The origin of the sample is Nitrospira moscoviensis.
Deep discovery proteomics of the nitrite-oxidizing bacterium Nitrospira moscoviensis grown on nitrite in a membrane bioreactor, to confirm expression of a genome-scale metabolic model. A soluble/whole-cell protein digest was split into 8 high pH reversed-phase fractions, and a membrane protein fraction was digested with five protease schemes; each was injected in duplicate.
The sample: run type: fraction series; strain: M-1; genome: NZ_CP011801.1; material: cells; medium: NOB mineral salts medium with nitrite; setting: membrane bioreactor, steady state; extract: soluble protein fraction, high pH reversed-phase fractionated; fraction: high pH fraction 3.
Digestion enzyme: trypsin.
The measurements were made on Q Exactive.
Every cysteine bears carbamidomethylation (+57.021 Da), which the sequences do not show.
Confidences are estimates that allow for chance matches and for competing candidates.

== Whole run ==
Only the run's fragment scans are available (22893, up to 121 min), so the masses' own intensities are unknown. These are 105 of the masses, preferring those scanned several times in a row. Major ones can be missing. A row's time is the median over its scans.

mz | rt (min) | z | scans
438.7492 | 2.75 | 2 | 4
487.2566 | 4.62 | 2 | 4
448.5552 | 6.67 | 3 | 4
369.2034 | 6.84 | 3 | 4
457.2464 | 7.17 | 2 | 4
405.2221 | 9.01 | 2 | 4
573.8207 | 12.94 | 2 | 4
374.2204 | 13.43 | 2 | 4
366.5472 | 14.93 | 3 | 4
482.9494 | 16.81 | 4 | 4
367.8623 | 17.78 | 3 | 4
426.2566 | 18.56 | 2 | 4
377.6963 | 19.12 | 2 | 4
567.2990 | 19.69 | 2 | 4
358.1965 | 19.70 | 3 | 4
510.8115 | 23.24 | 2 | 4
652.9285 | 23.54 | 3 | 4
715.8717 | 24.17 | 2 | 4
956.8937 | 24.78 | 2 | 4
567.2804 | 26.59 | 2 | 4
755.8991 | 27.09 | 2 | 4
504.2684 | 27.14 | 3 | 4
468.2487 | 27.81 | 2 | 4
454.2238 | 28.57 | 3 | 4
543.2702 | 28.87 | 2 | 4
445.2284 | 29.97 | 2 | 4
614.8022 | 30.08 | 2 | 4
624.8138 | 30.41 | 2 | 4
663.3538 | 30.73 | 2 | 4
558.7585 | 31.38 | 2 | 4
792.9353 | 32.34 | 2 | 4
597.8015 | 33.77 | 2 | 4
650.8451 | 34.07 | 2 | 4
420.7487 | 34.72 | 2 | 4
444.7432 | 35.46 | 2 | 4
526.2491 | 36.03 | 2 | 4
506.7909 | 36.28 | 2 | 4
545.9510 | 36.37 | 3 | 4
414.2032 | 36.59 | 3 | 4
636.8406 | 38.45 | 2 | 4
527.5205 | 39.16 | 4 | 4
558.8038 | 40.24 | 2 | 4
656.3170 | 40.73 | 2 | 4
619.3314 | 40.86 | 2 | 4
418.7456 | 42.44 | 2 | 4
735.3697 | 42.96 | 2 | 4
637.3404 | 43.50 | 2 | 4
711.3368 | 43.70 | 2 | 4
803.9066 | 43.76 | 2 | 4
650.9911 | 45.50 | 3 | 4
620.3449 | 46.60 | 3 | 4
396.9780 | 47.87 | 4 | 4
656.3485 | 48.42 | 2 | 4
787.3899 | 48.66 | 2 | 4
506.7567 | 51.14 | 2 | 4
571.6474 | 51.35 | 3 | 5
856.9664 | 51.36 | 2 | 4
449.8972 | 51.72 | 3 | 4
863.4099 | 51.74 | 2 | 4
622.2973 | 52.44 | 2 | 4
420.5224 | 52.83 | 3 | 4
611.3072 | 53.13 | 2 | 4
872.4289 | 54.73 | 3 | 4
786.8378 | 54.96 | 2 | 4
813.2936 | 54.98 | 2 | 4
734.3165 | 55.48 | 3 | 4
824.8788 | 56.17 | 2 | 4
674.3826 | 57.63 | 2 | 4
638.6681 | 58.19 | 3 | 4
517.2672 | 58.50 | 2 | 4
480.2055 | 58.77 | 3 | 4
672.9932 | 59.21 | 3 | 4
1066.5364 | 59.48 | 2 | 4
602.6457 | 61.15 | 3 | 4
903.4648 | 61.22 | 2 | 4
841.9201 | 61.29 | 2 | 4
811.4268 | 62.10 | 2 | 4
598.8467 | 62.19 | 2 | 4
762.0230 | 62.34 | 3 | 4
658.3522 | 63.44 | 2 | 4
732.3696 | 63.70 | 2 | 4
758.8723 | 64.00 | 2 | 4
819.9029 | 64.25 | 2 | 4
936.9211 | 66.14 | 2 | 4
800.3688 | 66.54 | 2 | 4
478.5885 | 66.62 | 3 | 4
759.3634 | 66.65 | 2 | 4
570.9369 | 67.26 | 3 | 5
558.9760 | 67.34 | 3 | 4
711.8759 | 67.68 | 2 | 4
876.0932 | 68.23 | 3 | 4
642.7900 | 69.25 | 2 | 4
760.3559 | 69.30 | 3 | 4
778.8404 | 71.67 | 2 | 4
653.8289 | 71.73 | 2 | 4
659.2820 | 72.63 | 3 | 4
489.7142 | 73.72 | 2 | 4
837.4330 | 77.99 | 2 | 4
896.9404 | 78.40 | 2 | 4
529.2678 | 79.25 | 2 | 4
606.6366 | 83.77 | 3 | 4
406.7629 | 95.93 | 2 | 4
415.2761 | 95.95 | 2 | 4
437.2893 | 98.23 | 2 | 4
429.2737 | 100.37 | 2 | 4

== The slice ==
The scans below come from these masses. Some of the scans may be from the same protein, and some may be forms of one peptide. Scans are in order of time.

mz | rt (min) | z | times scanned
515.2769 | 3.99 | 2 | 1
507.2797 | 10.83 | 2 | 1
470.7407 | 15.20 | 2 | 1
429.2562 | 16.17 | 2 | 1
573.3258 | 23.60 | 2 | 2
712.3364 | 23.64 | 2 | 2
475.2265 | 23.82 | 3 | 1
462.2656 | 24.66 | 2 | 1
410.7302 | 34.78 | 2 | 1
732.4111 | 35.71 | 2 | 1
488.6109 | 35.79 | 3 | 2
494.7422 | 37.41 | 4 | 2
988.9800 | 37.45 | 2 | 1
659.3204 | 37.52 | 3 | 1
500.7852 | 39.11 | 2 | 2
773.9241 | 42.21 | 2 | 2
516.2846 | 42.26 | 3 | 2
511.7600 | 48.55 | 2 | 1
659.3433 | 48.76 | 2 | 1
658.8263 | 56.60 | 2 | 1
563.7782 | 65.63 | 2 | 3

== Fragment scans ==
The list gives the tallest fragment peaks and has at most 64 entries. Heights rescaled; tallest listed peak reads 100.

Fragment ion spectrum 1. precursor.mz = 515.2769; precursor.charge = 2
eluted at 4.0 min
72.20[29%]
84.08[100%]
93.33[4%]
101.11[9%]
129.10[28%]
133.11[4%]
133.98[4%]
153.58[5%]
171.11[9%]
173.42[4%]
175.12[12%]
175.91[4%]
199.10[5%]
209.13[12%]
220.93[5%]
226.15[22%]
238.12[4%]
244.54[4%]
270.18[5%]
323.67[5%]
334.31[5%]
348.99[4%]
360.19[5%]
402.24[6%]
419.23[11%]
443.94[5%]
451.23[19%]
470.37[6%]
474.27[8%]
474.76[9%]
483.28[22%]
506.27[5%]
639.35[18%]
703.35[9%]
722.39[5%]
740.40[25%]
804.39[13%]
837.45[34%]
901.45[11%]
Annotation: 175.12 y1 +R | 402.24 y4 +AGV | 323.67 y6++ +PM[Oxidation] | 703.35 y7 +G | 804.39 y8 +T | 901.45 y9 +P | 451.23 y9++ | 226.15 b2 +KP | 639.35 y7-CH4SO | 740.40 y8-CH4SO | 837.45 y9-CH4SO | 419.23 y9-CH4SO++ | 209.13 b2-NH3 | 101.11 a1 | 483.28 p-CH4SO++ | 506.27 p-H2O++ | 84.08 imm K-NH3
Peptide candidates:
#1 KPTGPM[Oxidation]AGVR	near certain
From: Uncharacterized protein (NITMOv2_0369, A0A0K2G791)

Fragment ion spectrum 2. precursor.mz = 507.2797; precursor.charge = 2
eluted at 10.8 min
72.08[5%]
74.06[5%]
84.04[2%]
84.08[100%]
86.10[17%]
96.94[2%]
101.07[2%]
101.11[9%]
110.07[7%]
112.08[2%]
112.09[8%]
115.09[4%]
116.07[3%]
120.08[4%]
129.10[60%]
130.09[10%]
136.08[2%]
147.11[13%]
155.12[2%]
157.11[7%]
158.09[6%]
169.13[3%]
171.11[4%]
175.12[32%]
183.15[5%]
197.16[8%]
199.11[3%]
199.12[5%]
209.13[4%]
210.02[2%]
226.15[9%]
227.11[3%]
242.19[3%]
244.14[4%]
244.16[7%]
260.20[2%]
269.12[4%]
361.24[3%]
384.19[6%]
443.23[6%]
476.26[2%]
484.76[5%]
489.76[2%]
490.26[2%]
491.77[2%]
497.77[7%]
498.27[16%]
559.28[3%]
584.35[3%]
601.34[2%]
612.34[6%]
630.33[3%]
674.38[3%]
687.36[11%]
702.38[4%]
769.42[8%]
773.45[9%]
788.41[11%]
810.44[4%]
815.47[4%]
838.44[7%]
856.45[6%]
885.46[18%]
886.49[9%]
Relative to scan 1, this peptide measures about 15.99 Da lighter. The peaks in common include scan 1's b2 and y1. Shifted by that mass, divided by the ion's charge: that scan's y7 to 687.36, y8 to 788.41, y9 to 885.46, y9++ to 443.23.
Annotation: 175.12 y1 +R | 630.33 y6 | 687.36 y7 +G | 788.41 y8 +T | 885.46 y9 +P | 443.23 y9++ | 226.15 b2 +KP | 157.11 y1-H2O | 158.09 y1-NH3 | 209.13 b2-NH3 | 101.11 a1 | 498.27 p-H2O++ | 72.08 imm V | 74.06 imm T | 84.08 imm K-NH3 | 112.09 imm R-NH3
Peptide candidates:
#1 KPTGPMAGVR	near certain
From: Uncharacterized protein (NITMOv2_0369, A0A0K2G791)

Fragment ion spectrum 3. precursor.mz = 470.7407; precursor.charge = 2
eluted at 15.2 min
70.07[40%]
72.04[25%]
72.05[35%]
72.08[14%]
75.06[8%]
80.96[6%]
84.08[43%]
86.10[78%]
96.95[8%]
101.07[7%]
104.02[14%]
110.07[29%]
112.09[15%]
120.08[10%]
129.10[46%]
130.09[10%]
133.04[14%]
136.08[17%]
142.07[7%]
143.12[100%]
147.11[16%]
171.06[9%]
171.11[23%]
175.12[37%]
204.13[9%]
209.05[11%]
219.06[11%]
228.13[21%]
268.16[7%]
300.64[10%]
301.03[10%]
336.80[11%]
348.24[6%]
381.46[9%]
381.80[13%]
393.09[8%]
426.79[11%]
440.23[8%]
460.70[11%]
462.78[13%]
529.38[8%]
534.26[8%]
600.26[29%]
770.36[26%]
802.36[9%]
Annotation: 175.12 y1 +R | 440.23 y4 +GAH | 600.26 y5 +C | 300.64 y5++ | 770.36 y7 +GL | 171.11 b2 +GI | 228.13 b3 +G | 143.12 a2 | 86.10 imm L/I | 110.07 imm H | 112.09 imm R-NH3 | 133.04 imm C(cam)
Peptide candidates:
#1 GIGLCGAHR	near certain
From: Shikimate kinase (NITMOv2_3438, A0A0K2GFU0)

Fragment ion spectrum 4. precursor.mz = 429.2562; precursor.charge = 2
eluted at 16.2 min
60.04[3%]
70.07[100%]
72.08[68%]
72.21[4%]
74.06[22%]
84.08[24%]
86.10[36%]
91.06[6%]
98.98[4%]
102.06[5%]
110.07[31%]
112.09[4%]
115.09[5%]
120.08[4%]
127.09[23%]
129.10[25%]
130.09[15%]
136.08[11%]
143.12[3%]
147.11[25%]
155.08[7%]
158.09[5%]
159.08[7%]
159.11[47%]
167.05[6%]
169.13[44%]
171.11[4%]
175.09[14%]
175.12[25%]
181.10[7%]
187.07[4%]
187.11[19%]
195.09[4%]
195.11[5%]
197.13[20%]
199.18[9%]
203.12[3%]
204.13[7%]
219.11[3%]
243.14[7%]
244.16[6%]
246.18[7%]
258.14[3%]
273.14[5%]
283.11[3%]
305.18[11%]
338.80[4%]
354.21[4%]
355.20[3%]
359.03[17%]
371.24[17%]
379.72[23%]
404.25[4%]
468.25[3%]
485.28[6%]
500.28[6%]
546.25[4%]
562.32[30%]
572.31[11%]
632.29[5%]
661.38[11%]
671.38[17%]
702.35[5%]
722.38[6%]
Annotation: 147.11 y1 +K | 204.13 y2 +G | 305.18 y3 +T | 404.25 y4 +V | 562.32 y6 +SA | 661.38 y7 +V | 379.72 y8++ +P | 197.13 b2 +VP | 129.10 y1-H2O | 130.09 y1-NH3 | 187.11 y2-NH3 | 169.13 a2 | 143.12 internal AV-CO | 159.08 internal SA | 171.11 internal AV | 258.14 internal VSA | 355.20 internal PVSA | 60.04 imm S | 70.07 imm P | 72.08 imm V | 74.06 imm T | 84.08 imm K-NH3
Peptide candidates:
#1 VPVSAVTGK	near certain
From: Sirohydrochlorin cobaltochelatase (cbiX, A0A0K2GAX3)

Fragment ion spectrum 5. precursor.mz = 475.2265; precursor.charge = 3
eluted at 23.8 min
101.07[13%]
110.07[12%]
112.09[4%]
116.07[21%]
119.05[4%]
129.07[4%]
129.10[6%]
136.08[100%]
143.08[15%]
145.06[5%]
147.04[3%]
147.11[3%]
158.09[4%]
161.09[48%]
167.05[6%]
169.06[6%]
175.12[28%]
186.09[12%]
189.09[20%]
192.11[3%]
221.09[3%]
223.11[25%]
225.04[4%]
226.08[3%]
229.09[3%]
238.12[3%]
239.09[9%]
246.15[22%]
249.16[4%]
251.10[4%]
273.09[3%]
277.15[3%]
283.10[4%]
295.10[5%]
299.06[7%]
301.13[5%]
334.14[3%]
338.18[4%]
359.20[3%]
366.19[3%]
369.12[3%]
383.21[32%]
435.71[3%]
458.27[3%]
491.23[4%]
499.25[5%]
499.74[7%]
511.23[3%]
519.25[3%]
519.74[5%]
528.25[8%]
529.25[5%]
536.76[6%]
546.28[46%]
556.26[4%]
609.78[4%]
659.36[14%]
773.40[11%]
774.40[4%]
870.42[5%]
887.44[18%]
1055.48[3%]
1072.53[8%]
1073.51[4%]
Annotation: 175.12 y1 +R | 246.15 y2 +A | 383.21 y3 +H | 192.11 y3++ | 546.28 y4 +Y | 659.36 y5 +L | 773.40 y6 +N | 887.44 y7 +N | 1072.53 y9 +GQ | 536.76 y9++ | 189.09 b2 +TS | 158.09 y1-NH3 | 366.19 y3-NH3 | 529.25 y4-NH3 | 870.42 y7-NH3 | 435.71 y7-NH3++ | 499.74 y8-NH3++ | 528.25 y9-NH3++ | 609.78 y10-NH3++ | 334.14 b3-H2O | 161.09 a2 | 186.09 internal GQ | 223.11 internal SY-CO | 229.09 internal NN | 249.16 internal LY-CO | 251.10 internal SY | 277.15 internal LY | 301.13 internal YH | 101.07 imm Q | 110.07 imm H | 112.09 imm R-NH3 | 136.08 imm Y
Peptide candidates:
#1 TSYGQNNLYHAR	near certain
From: Ribonuclease Y (rny, A0A0K2GHX4)

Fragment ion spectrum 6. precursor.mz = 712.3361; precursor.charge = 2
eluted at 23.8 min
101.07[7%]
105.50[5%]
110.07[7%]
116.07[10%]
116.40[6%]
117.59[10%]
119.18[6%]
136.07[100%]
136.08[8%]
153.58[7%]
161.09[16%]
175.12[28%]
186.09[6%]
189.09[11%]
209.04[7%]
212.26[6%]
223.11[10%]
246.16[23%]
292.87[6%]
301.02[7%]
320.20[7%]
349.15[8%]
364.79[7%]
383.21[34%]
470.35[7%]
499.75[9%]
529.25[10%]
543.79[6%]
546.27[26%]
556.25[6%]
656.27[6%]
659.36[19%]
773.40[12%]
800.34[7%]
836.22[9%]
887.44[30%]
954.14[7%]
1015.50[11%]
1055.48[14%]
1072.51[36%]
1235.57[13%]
Same neutral mass as scan 5, at another charge and at about the same time. The peaks in common include scan 5's y1, y2, y3, y4, y5, y6, y7 and y9.
Annotation: 175.12 y1 +R | 246.16 y2 +A | 383.21 y3 +H | 546.27 y4 +Y | 659.36 y5 +L | 773.40 y6 +N | 887.44 y7 +N | 1015.50 y8 +Q | 1072.51 y9 +G | 1235.57 y10 +Y | 189.09 b2 +TS | 529.25 y4-NH3 | 499.75 y8-NH3++ | 1055.48 y9-NH3 | 161.09 a2 | 186.09 internal GQ | 349.15 internal YGQ | 101.07 imm Q | 110.07 imm H | 136.07 imm Y
Peptide candidates:
#1 TSYGQNNLYHAR	near certain
From: Ribonuclease Y (rny, A0A0K2GHX4)

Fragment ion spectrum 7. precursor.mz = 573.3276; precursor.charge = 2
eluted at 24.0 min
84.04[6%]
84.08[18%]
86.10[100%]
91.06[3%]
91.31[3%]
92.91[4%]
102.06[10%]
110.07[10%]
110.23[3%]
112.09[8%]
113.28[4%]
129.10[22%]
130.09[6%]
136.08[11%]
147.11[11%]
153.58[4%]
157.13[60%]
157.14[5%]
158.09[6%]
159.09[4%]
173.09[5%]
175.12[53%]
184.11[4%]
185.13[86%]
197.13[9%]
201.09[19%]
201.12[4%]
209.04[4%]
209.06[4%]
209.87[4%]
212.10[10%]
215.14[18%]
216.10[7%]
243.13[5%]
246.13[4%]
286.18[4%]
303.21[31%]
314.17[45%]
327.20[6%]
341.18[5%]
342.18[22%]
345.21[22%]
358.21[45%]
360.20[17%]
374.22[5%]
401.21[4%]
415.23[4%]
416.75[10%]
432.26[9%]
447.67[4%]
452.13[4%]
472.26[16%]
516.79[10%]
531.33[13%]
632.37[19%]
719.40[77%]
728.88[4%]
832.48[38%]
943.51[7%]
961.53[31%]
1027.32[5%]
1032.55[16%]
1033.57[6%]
Annotation: 175.12 y1 +R | 303.21 y2 +K | 432.26 y3 +E | 531.33 y4 +V | 632.37 y5 +T | 719.40 y6 +S | 360.20 y6++ | 832.48 y7 +L | 416.75 y7++ | 961.53 y8 +E | 1032.55 y9 +A | 516.79 y9++ | 185.13 b2 +LA | 314.17 b3 +E | 158.09 y1-NH3 | 472.26 y8-H2O++ | 157.13 a2 | 286.18 a3 | 173.09 internal AE-CO | 201.09 internal AE | 201.12 internal LS | 215.14 internal EL-CO | 243.13 internal EL | 84.04 imm E-H2O | 84.08 imm K-NH3 | 86.10 imm L/I | 102.06 imm E | 112.09 imm R-NH3
Peptide candidates:
#1 LAELSTVEKR	near certain
From: Ribonuclease Y (rny, A0A0K2GHX4)

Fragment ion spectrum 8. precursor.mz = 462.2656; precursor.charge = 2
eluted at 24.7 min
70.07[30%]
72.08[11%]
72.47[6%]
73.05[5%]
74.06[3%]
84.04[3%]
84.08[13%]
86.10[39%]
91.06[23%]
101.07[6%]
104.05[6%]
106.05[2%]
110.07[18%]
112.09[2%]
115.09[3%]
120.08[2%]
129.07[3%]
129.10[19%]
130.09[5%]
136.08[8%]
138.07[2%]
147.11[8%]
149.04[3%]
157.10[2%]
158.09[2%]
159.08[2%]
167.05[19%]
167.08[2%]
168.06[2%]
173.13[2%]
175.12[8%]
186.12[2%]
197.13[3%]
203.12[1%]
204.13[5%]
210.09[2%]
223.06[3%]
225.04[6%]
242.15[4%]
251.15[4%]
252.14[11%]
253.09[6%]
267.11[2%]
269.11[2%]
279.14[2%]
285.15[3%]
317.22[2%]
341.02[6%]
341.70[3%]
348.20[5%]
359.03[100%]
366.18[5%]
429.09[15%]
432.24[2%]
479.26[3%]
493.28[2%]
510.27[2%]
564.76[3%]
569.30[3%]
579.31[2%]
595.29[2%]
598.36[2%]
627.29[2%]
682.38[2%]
Annotation: 147.11 y1 +K | 204.13 y2 +G | 317.22 y3 +I | 432.24 y4 +D | 569.30 y5 +H | 285.15 y5++ | 682.38 y6 +L | 341.70 y6++ | 129.07 b2 +GA | 242.15 b3 +L | 129.10 y1-H2O | 130.09 y1-NH3 | 186.12 y2-H2O | 101.07 a2 | 366.18 internal LHD | 479.26 internal LLHD | 84.08 imm K-NH3 | 86.10 imm L/I | 110.07 imm H
Peptide candidates:
#1 GALLHDIGK	near certain
From: Ribonuclease Y (rny, A0A0K2GHX4)

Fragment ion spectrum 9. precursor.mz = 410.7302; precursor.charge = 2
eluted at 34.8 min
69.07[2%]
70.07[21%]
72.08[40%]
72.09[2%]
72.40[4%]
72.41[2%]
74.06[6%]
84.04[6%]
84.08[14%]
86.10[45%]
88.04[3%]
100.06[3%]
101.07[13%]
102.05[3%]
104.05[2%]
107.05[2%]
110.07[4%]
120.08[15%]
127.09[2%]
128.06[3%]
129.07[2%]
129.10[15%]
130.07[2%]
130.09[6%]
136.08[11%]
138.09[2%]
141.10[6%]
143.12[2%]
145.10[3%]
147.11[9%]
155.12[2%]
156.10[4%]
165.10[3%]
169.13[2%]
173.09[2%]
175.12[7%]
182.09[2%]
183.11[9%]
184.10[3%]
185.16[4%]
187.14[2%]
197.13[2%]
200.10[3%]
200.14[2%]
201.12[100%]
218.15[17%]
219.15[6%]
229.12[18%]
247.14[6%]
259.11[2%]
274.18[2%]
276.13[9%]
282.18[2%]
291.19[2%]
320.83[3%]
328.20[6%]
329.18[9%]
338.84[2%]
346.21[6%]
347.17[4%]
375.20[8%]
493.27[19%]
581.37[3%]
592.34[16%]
Annotation: 147.11 y1 +K | 218.15 y2 +A | 346.21 y3 +Q | 493.27 y4 +F | 247.14 y4++ | 592.34 y5 +V | 229.12 b2 +DL | 129.10 y1-H2O | 130.09 y1-NH3 | 200.14 y2-H2O | 328.20 y3-H2O | 329.18 y3-NH3 | 88.04 a1 | 201.12 a2 | 200.10 internal QA | 276.13 internal FQ | 347.17 internal FQA | 375.20 internal VFQ | 72.08 imm V | 84.04 imm Q-NH3 | 84.08 imm K-NH3 | 86.10 imm L/I | 101.07 imm Q | 120.08 imm F
Peptide candidates:
#1 DLVFQAK	near certain
From: Ribonuclease Y (rny, A0A0K2GHX4)

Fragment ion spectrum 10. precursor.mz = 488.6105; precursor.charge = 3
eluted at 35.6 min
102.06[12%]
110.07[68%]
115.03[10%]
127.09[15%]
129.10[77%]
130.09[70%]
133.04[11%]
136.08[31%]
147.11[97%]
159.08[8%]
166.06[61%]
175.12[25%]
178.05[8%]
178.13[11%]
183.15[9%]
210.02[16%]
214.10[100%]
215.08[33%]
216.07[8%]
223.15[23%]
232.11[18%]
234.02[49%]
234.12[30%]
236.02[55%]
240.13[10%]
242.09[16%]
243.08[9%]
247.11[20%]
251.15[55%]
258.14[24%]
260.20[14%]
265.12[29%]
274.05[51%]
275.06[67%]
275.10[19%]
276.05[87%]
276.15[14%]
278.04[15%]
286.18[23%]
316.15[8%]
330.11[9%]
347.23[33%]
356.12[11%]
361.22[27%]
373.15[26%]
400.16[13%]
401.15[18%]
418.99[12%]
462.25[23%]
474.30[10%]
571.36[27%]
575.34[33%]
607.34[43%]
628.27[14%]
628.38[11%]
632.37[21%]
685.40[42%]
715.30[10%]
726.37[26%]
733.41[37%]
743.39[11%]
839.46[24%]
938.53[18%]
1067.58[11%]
Annotation: 147.11 y1 +K | 276.15 y2 +E | 607.34 y10++ | 251.15 b2 +IH | 129.10 y1-H2O | 130.09 y1-NH3 | 258.14 y2-H2O | 223.15 a2 | 726.37 internal PTRIEE | 102.06 imm E | 110.07 imm H
Peptide candidates:
#1 IHPTRIEEIVEK	very likely
From: Ribonuclease Y (rny, A0A0K2GHX4)
Probably mixed in: EYGGPLSVR [z=2] - 175.12 y1 | 361.22 y3 | 474.30 y4 | 571.36 y5 | 628.38 y6 | 685.40 y7

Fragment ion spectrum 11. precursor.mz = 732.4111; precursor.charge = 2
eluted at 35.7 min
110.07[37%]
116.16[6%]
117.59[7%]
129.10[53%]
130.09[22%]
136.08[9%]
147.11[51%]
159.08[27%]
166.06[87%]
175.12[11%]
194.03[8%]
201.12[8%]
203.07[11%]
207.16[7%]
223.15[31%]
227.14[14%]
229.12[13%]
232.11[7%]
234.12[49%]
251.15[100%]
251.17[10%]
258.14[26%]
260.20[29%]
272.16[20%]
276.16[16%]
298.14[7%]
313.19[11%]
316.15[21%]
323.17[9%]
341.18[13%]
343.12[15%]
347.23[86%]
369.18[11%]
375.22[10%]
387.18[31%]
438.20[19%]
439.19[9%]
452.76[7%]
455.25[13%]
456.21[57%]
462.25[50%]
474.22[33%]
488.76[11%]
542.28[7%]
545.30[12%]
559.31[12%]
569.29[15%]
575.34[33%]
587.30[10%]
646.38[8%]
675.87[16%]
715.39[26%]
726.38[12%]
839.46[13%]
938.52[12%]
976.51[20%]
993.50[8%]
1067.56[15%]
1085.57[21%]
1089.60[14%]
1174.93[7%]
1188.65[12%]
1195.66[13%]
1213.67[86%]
The same neutral mass as scan 10, in a different charge state and at about the same time. Shared peaks include that scan's b2, y1 and y2.
Annotation: 147.11 y1 +K | 276.16 y2 +E | 375.22 y3 +V | 1213.67 y10 | 675.87 y11++ +H | 251.15 b2 +IH | 976.51 b8 | 488.76 b8++ | 1089.60 b9 +I | 545.30 b9++ | 1188.65 b10 +V | 129.10 y1-H2O | 130.09 y1-NH3 | 258.14 y2-H2O | 1195.66 y10-H2O | 223.15 a2 | 726.38 internal PTRIEE | 110.07 imm H
Peptide candidates:
#1 IHPTRIEEIVEK	near certain
From: Ribonuclease Y (rny, A0A0K2GHX4)

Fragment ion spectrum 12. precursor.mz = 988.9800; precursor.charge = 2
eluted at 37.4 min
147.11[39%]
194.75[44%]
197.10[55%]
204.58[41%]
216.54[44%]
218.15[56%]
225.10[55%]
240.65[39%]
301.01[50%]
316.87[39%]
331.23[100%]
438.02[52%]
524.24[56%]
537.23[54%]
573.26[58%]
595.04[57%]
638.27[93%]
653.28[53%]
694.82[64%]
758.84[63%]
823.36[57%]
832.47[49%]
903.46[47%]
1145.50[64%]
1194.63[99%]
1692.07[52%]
Annotation: 147.11 y1 +K | 218.15 y2 +A | 331.23 y3 +L | 832.47 y8 | 1194.63 y12 | 524.24 b5 | 653.28 b6 +E | 537.23 b10++ | 638.27 b12++ +AM | 694.82 b13++ +L | 758.84 b15++ +GA | 823.36 b16++ +E | 197.10 internal SH-CO | 225.10 internal SH
Peptide candidates:
#1 AVSHEEEGPHAMLGAELAK isolated at M+1	near certain
From: Ribonuclease Y (rny, A0A0K2GHX4)

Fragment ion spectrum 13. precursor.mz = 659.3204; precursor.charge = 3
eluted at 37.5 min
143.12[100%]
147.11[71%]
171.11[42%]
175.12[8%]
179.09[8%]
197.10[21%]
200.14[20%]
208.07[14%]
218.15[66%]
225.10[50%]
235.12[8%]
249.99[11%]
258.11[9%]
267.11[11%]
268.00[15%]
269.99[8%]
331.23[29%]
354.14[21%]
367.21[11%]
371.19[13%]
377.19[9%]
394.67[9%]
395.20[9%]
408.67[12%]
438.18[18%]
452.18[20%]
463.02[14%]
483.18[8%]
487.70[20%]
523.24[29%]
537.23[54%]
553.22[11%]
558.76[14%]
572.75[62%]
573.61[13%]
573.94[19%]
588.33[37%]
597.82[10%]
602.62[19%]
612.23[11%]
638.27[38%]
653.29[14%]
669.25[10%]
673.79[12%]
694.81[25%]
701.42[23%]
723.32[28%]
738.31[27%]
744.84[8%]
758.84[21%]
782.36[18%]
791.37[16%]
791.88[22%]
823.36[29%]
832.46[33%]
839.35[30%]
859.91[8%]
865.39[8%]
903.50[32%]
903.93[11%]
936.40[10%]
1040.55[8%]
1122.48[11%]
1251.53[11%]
Annotation: 147.11 y1 +K | 218.15 y2 +A | 331.23 y3 +L | 588.33 y6 +GAE | 701.42 y7 +L | 832.46 y8 +M | 903.50 y9 +A | 1040.55 y10 +H | 597.82 y12++ +GP | 791.37 y15++ +EEE | 859.91 y16++ +H | 573.61 y16+++ | 602.62 y17+++ +S | 171.11 b2 +AV | 395.20 b4 +SH | 653.29 b6 +EE | 839.35 b8 +EG | 936.40 b9 +P | 537.23 b10++ +H | 572.75 b11++ +A | 638.27 b12++ +M | 694.81 b13++ +L | 723.32 b14++ +G | 758.84 b15++ +A | 823.36 b16++ +E | 200.14 y2-H2O | 377.19 b4-H2O | 143.12 a2 | 367.21 a4 | 197.10 internal SH-CO | 225.10 internal SH | 235.12 internal PH | 258.11 internal GAE | 267.11 internal HE | 354.14 internal SHE | 371.19 internal LGAE | 483.18 internal SHEE | 573.94 y16+++ isotope | 791.88 y15++ isotope
Peptide candidates:
#1 AVSHEEEGPHAMLGAELAK	near certain
From: Ribonuclease Y (rny, A0A0K2GHX4)

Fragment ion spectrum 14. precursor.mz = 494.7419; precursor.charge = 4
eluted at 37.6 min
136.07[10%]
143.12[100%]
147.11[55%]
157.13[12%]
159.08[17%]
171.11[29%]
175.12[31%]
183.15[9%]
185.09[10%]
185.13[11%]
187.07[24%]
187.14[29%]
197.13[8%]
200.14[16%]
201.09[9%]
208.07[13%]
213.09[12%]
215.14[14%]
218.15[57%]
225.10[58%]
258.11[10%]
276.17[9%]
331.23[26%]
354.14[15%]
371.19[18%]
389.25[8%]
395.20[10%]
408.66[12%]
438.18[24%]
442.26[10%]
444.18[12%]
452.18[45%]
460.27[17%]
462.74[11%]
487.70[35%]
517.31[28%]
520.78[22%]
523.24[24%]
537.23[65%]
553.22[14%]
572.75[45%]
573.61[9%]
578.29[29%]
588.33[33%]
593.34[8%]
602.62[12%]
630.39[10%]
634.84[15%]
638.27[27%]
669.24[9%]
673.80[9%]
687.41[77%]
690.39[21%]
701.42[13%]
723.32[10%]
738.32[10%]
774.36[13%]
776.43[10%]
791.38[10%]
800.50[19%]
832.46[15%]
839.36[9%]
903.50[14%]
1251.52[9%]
Same neutral mass as scan 13, in a different charge state and at about the same time. Shared peaks include scan 13's y3, y6, y7, y8, y9, y15++, y16+++ and y17+++.
Annotation: 147.11 y1 +K | 218.15 y2 +A | 331.23 y3 +L | 460.27 y4 +E | 588.33 y6 +GA | 701.42 y7 +L | 832.46 y8 +M | 903.50 y9 +A | 520.78 y10++ +H | 791.38 y15++ | 573.61 y16+++ +H | 602.62 y17+++ +S | 171.11 b2 +AV | 395.20 b4 +SH | 839.36 b8 | 537.23 b10++ +PH | 572.75 b11++ +A | 638.27 b12++ +M | 723.32 b14++ +LG | 200.14 y2-H2O | 442.26 y4-H2O | 143.12 a2 | 157.13 internal LA-CO | 159.08 internal EG-CO | 185.13 internal LA | 187.07 internal EG | 201.09 internal AE | 225.10 internal SH | 258.11 internal GAE | 354.14 internal SHE | 371.19 internal LGAE
Peptide candidates:
#1 AVSHEEEGPHAMLGAELAK	near certain
From: Ribonuclease Y (rny, A0A0K2GHX4)

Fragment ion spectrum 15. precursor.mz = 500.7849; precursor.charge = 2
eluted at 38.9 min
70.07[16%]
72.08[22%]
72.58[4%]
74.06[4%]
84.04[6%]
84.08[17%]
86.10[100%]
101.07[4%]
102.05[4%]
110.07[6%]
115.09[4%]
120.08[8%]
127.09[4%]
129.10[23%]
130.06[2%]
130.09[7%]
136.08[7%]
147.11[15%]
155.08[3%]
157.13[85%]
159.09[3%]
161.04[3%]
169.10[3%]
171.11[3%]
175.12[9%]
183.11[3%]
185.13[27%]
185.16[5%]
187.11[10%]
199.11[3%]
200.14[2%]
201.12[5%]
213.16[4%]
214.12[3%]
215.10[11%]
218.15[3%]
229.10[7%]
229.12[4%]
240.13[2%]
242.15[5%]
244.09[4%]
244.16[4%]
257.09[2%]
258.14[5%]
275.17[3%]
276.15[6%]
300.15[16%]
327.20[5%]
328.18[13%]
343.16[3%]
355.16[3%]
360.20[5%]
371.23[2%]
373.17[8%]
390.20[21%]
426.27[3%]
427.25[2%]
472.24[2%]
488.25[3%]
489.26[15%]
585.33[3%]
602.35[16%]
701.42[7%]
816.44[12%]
Annotation: 147.11 y1 +K | 276.15 y2 +E | 390.20 y3 +N | 489.26 y4 +V | 602.35 y5 +L | 701.42 y6 +V | 816.44 y7 +D | 185.13 b2 +AL | 300.15 b3 +D | 129.10 y1-H2O | 130.09 y1-NH3 | 258.14 y2-H2O | 373.17 y3-NH3 | 472.24 y4-NH3 | 585.33 y5-NH3 | 157.13 a2 | 185.16 internal VL-CO | 187.11 internal DV-CO | 201.12 internal LD-CO | 213.16 internal VL | 214.12 internal VN | 215.10 internal DV | 229.12 internal LD | 244.09 internal NE | 327.20 internal LVN | 328.18 internal LDV | 343.16 internal VNE | 426.27 internal VLVN | 427.25 internal DVLV | 72.08 imm V | 84.04 imm E-H2O | 84.08 imm K-NH3 | 86.10 imm L/I | 102.05 imm E
Peptide candidates:
#1 ALDVLVNEK	near certain
From: Uncharacterized protein (NITMOv2_0369, A0A0K2G791)

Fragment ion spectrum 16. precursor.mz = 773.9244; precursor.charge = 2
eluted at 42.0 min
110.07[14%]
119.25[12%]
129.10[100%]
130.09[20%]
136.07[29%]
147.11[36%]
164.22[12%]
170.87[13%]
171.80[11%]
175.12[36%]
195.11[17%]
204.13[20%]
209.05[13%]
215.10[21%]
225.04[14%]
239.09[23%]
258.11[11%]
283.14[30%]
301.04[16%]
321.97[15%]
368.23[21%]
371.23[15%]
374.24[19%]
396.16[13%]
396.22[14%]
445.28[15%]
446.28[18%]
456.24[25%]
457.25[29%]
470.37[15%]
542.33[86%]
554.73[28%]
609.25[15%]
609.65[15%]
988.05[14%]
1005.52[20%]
Annotation: 147.11 y1 +K | 445.28 y4 +GQI | 542.33 y5 +P | 371.23 b3 +KIE | 1005.52 b8 | 129.10 y1-H2O | 130.09 y1-NH3 | 283.14 internal PGQ | 136.07 imm Y
Peptide candidates:
#1 KIEQELTYPGQIK	very likely
From: Ribonuclease Y (rny, A0A0K2GHX4)

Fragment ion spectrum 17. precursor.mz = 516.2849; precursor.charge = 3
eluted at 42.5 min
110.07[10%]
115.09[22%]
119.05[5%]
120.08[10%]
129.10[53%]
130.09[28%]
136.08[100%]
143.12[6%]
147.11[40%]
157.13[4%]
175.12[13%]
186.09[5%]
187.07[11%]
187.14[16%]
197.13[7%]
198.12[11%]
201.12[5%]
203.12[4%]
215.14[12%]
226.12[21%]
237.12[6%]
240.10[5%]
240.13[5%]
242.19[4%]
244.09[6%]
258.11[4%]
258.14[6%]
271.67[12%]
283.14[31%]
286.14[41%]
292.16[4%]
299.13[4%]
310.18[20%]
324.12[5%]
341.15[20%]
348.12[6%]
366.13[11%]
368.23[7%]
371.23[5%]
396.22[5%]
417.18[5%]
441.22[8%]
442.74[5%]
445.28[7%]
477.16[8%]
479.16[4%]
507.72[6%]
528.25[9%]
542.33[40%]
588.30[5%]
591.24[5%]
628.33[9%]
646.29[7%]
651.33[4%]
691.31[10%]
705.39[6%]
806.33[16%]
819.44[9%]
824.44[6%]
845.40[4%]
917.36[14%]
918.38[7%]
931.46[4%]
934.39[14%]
Same neutral mass as scan 16, in a different charge state and at about the same time. Recurring here: scan 16's b3, y1, y4 and y5.
Annotation: 147.11 y1 +K | 445.28 y4 +GQI | 542.33 y5 +P | 271.67 y5++ | 705.39 y6 +Y | 242.19 b2 +KI | 371.23 b3 +E | 628.33 b5 +QE | 129.10 y1-H2O | 130.09 y1-NH3 | 824.44 b7-H2O | 283.14 internal PGQ | 396.22 internal PGQI | 136.08 imm Y
Peptide candidates:
#1 KIEQELTYPGQIK	near certain
From: Ribonuclease Y (rny, A0A0K2GHX4)

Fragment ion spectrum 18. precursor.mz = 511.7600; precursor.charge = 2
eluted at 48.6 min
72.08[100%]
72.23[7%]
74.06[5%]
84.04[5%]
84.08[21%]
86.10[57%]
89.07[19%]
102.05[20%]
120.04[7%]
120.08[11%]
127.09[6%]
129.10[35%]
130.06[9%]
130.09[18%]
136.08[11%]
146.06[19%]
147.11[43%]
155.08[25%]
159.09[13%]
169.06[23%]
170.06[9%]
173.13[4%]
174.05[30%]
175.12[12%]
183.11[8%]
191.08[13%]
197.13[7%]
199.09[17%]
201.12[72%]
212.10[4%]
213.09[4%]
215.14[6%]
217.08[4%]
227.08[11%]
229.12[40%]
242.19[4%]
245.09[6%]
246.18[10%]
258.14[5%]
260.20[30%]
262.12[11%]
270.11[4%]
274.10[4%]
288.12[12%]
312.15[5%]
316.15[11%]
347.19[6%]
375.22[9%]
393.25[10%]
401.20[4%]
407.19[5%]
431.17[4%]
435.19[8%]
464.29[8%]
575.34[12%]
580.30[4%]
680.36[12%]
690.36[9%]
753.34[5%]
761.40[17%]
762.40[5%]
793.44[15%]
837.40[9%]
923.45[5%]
Annotation: -
Peptide candidates: unknown

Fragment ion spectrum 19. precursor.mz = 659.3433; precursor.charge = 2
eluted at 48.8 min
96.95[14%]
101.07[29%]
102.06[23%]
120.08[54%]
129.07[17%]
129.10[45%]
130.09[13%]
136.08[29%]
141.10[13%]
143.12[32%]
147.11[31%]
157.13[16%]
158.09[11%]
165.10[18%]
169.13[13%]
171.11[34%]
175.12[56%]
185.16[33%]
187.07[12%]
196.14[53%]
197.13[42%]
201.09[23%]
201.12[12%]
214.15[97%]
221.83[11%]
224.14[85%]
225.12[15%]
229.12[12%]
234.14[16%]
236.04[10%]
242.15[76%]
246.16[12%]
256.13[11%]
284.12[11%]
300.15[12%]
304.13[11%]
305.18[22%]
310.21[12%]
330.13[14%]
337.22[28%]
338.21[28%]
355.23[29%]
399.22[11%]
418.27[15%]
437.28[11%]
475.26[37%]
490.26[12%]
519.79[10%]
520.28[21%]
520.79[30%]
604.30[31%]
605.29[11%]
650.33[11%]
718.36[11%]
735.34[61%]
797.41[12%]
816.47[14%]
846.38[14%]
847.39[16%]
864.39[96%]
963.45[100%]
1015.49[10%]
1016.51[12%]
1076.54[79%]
Annotation: 175.12 y1 +R | 246.16 y2 +A | 475.26 y4 +TQ | 604.30 y5 +E | 735.34 y6 +M | 864.39 y7 +E | 963.45 y8 +V | 1076.54 y9 +I | 242.15 b2 +QL | 355.23 b3 +I | 158.09 y1-NH3 | 846.38 y7-H2O | 224.14 b2-H2O | 225.12 b2-NH3 | 337.22 b3-H2O | 338.21 b3-NH3 | 437.28 b4-NH3 | 101.07 a1 | 214.15 a2 | 650.33 p-H2O++ | 201.12 internal VE-CO | 229.12 internal VE | 102.06 imm E
Peptide candidates:
#1 QLIVEMETQAR	near certain
From: Ribonuclease Y (rny, A0A0K2GHX4)

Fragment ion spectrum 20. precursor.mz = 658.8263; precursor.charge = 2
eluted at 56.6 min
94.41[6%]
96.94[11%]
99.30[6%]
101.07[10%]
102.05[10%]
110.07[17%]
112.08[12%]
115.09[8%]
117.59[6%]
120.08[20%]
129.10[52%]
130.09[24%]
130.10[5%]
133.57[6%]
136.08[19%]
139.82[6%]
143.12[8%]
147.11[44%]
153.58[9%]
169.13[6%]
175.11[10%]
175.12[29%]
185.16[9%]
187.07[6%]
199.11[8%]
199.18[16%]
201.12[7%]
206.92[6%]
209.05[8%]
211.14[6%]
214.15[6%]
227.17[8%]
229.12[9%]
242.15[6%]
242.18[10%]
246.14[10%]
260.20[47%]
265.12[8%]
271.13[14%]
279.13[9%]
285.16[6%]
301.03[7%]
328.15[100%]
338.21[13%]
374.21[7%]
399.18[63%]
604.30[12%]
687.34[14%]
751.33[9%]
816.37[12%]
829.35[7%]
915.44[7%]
Annotation: 175.12 y1 +R | 374.21 y3 +QA | 604.30 y5 +ET | 751.33 y6 +M[Oxidation] | 338.21 b3 +[Gln->pyro-Glu]-QLI | 687.34 y6-CH4SO | 101.07 imm Q | 102.05 imm E
Peptide candidates:
#1 [Gln->pyro-Glu]-QLIVEM[Oxidation]ETQAR	very likely
From: Ribonuclease Y (rny, A0A0K2GHX4)

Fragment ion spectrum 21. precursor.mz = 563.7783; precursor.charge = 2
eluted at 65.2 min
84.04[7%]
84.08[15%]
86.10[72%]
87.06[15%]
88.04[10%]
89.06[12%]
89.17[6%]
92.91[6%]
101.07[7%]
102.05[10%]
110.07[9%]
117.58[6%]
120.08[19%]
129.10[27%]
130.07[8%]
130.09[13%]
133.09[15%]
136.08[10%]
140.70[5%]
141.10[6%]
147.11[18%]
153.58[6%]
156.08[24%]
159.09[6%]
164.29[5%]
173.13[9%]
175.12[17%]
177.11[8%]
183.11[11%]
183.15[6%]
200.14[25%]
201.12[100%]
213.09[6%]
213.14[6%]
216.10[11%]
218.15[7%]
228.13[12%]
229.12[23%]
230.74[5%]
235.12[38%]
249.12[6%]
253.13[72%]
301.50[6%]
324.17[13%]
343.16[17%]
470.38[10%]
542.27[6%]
Annotation: 156.08 y1 +H | 253.13 y2 +P | 324.17 y3 +A | 542.27 y5 +FA | 229.12 b2 +DI | 343.16 b3 +N | 235.12 y2-H2O | 88.04 a1 | 201.12 a2 | 200.14 internal IN-CO | 228.13 internal IN | 84.04 imm E-H2O | 86.10 imm L/I | 87.06 imm N | 102.05 imm E | 110.07 imm H | 120.08 imm F
Peptide candidates:
#1 DINIEFAAPH	near certain
From: Uncharacterized protein (NITMOv2_0369, A0A0K2G791)

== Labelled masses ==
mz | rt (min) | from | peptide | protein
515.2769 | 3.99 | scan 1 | KPTGPM[Oxidation]AGVR | Uncharacterized protein (A0A0K2G791)
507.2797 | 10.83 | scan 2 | KPTGPMAGVR | Uncharacterized protein (A0A0K2G791)
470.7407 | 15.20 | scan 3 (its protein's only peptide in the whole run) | GIGLCGAHR | Shikimate kinase (A0A0K2GFU0) (rests on one peptide)
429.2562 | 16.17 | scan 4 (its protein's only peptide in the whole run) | VPVSAVTGK | cbiX (rests on one peptide)
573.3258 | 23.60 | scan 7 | LAELSTVEKR | rny
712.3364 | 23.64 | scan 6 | TSYGQNNLYHAR | rny
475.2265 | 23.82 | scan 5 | TSYGQNNLYHAR | rny
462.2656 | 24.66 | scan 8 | GALLHDIGK | rny
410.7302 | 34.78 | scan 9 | DLVFQAK | rny
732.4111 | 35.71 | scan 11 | IHPTRIEEIVEK | rny
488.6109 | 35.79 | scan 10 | IHPTRIEEIVEK | rny
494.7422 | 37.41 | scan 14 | AVSHEEEGPHAMLGAELAK | rny
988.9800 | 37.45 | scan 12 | AVSHEEEGPHAMLGAELAK isolated at M+1 | rny
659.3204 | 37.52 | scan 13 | AVSHEEEGPHAMLGAELAK | rny
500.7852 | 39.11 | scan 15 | ALDVLVNEK | Uncharacterized protein (A0A0K2G791)
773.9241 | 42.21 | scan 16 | KIEQELTYPGQIK | rny
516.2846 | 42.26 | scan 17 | KIEQELTYPGQIK | rny
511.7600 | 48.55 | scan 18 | no label | -
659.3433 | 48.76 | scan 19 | QLIVEMETQAR | rny
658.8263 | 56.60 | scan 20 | [Gln->pyro-Glu]-QLIVEM[Oxidation]ETQAR | rny
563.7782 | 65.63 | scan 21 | DINIEFAAPH | Uncharacterized protein (A0A0K2G791)

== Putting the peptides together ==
- Scans 1, 2, 15 and 21: 3 peptides of Uncharacterized protein (NITMOv2_0369, A0A0K2G791). These scans cover residues 60-68, 88-97 and 166-175 of its 175 residues.
- Scans 5, 6, 7, 8, 9, 10, 11, 12, 13, 14, 16, 17, 19 and 20: 8 peptides of Ribonuclease Y (rny, A0A0K2GHX4). These scans cover residues 77-83, 94-103, 171-181, 292-303, 343-354, 377-404 and 507-519 of its 533 residues.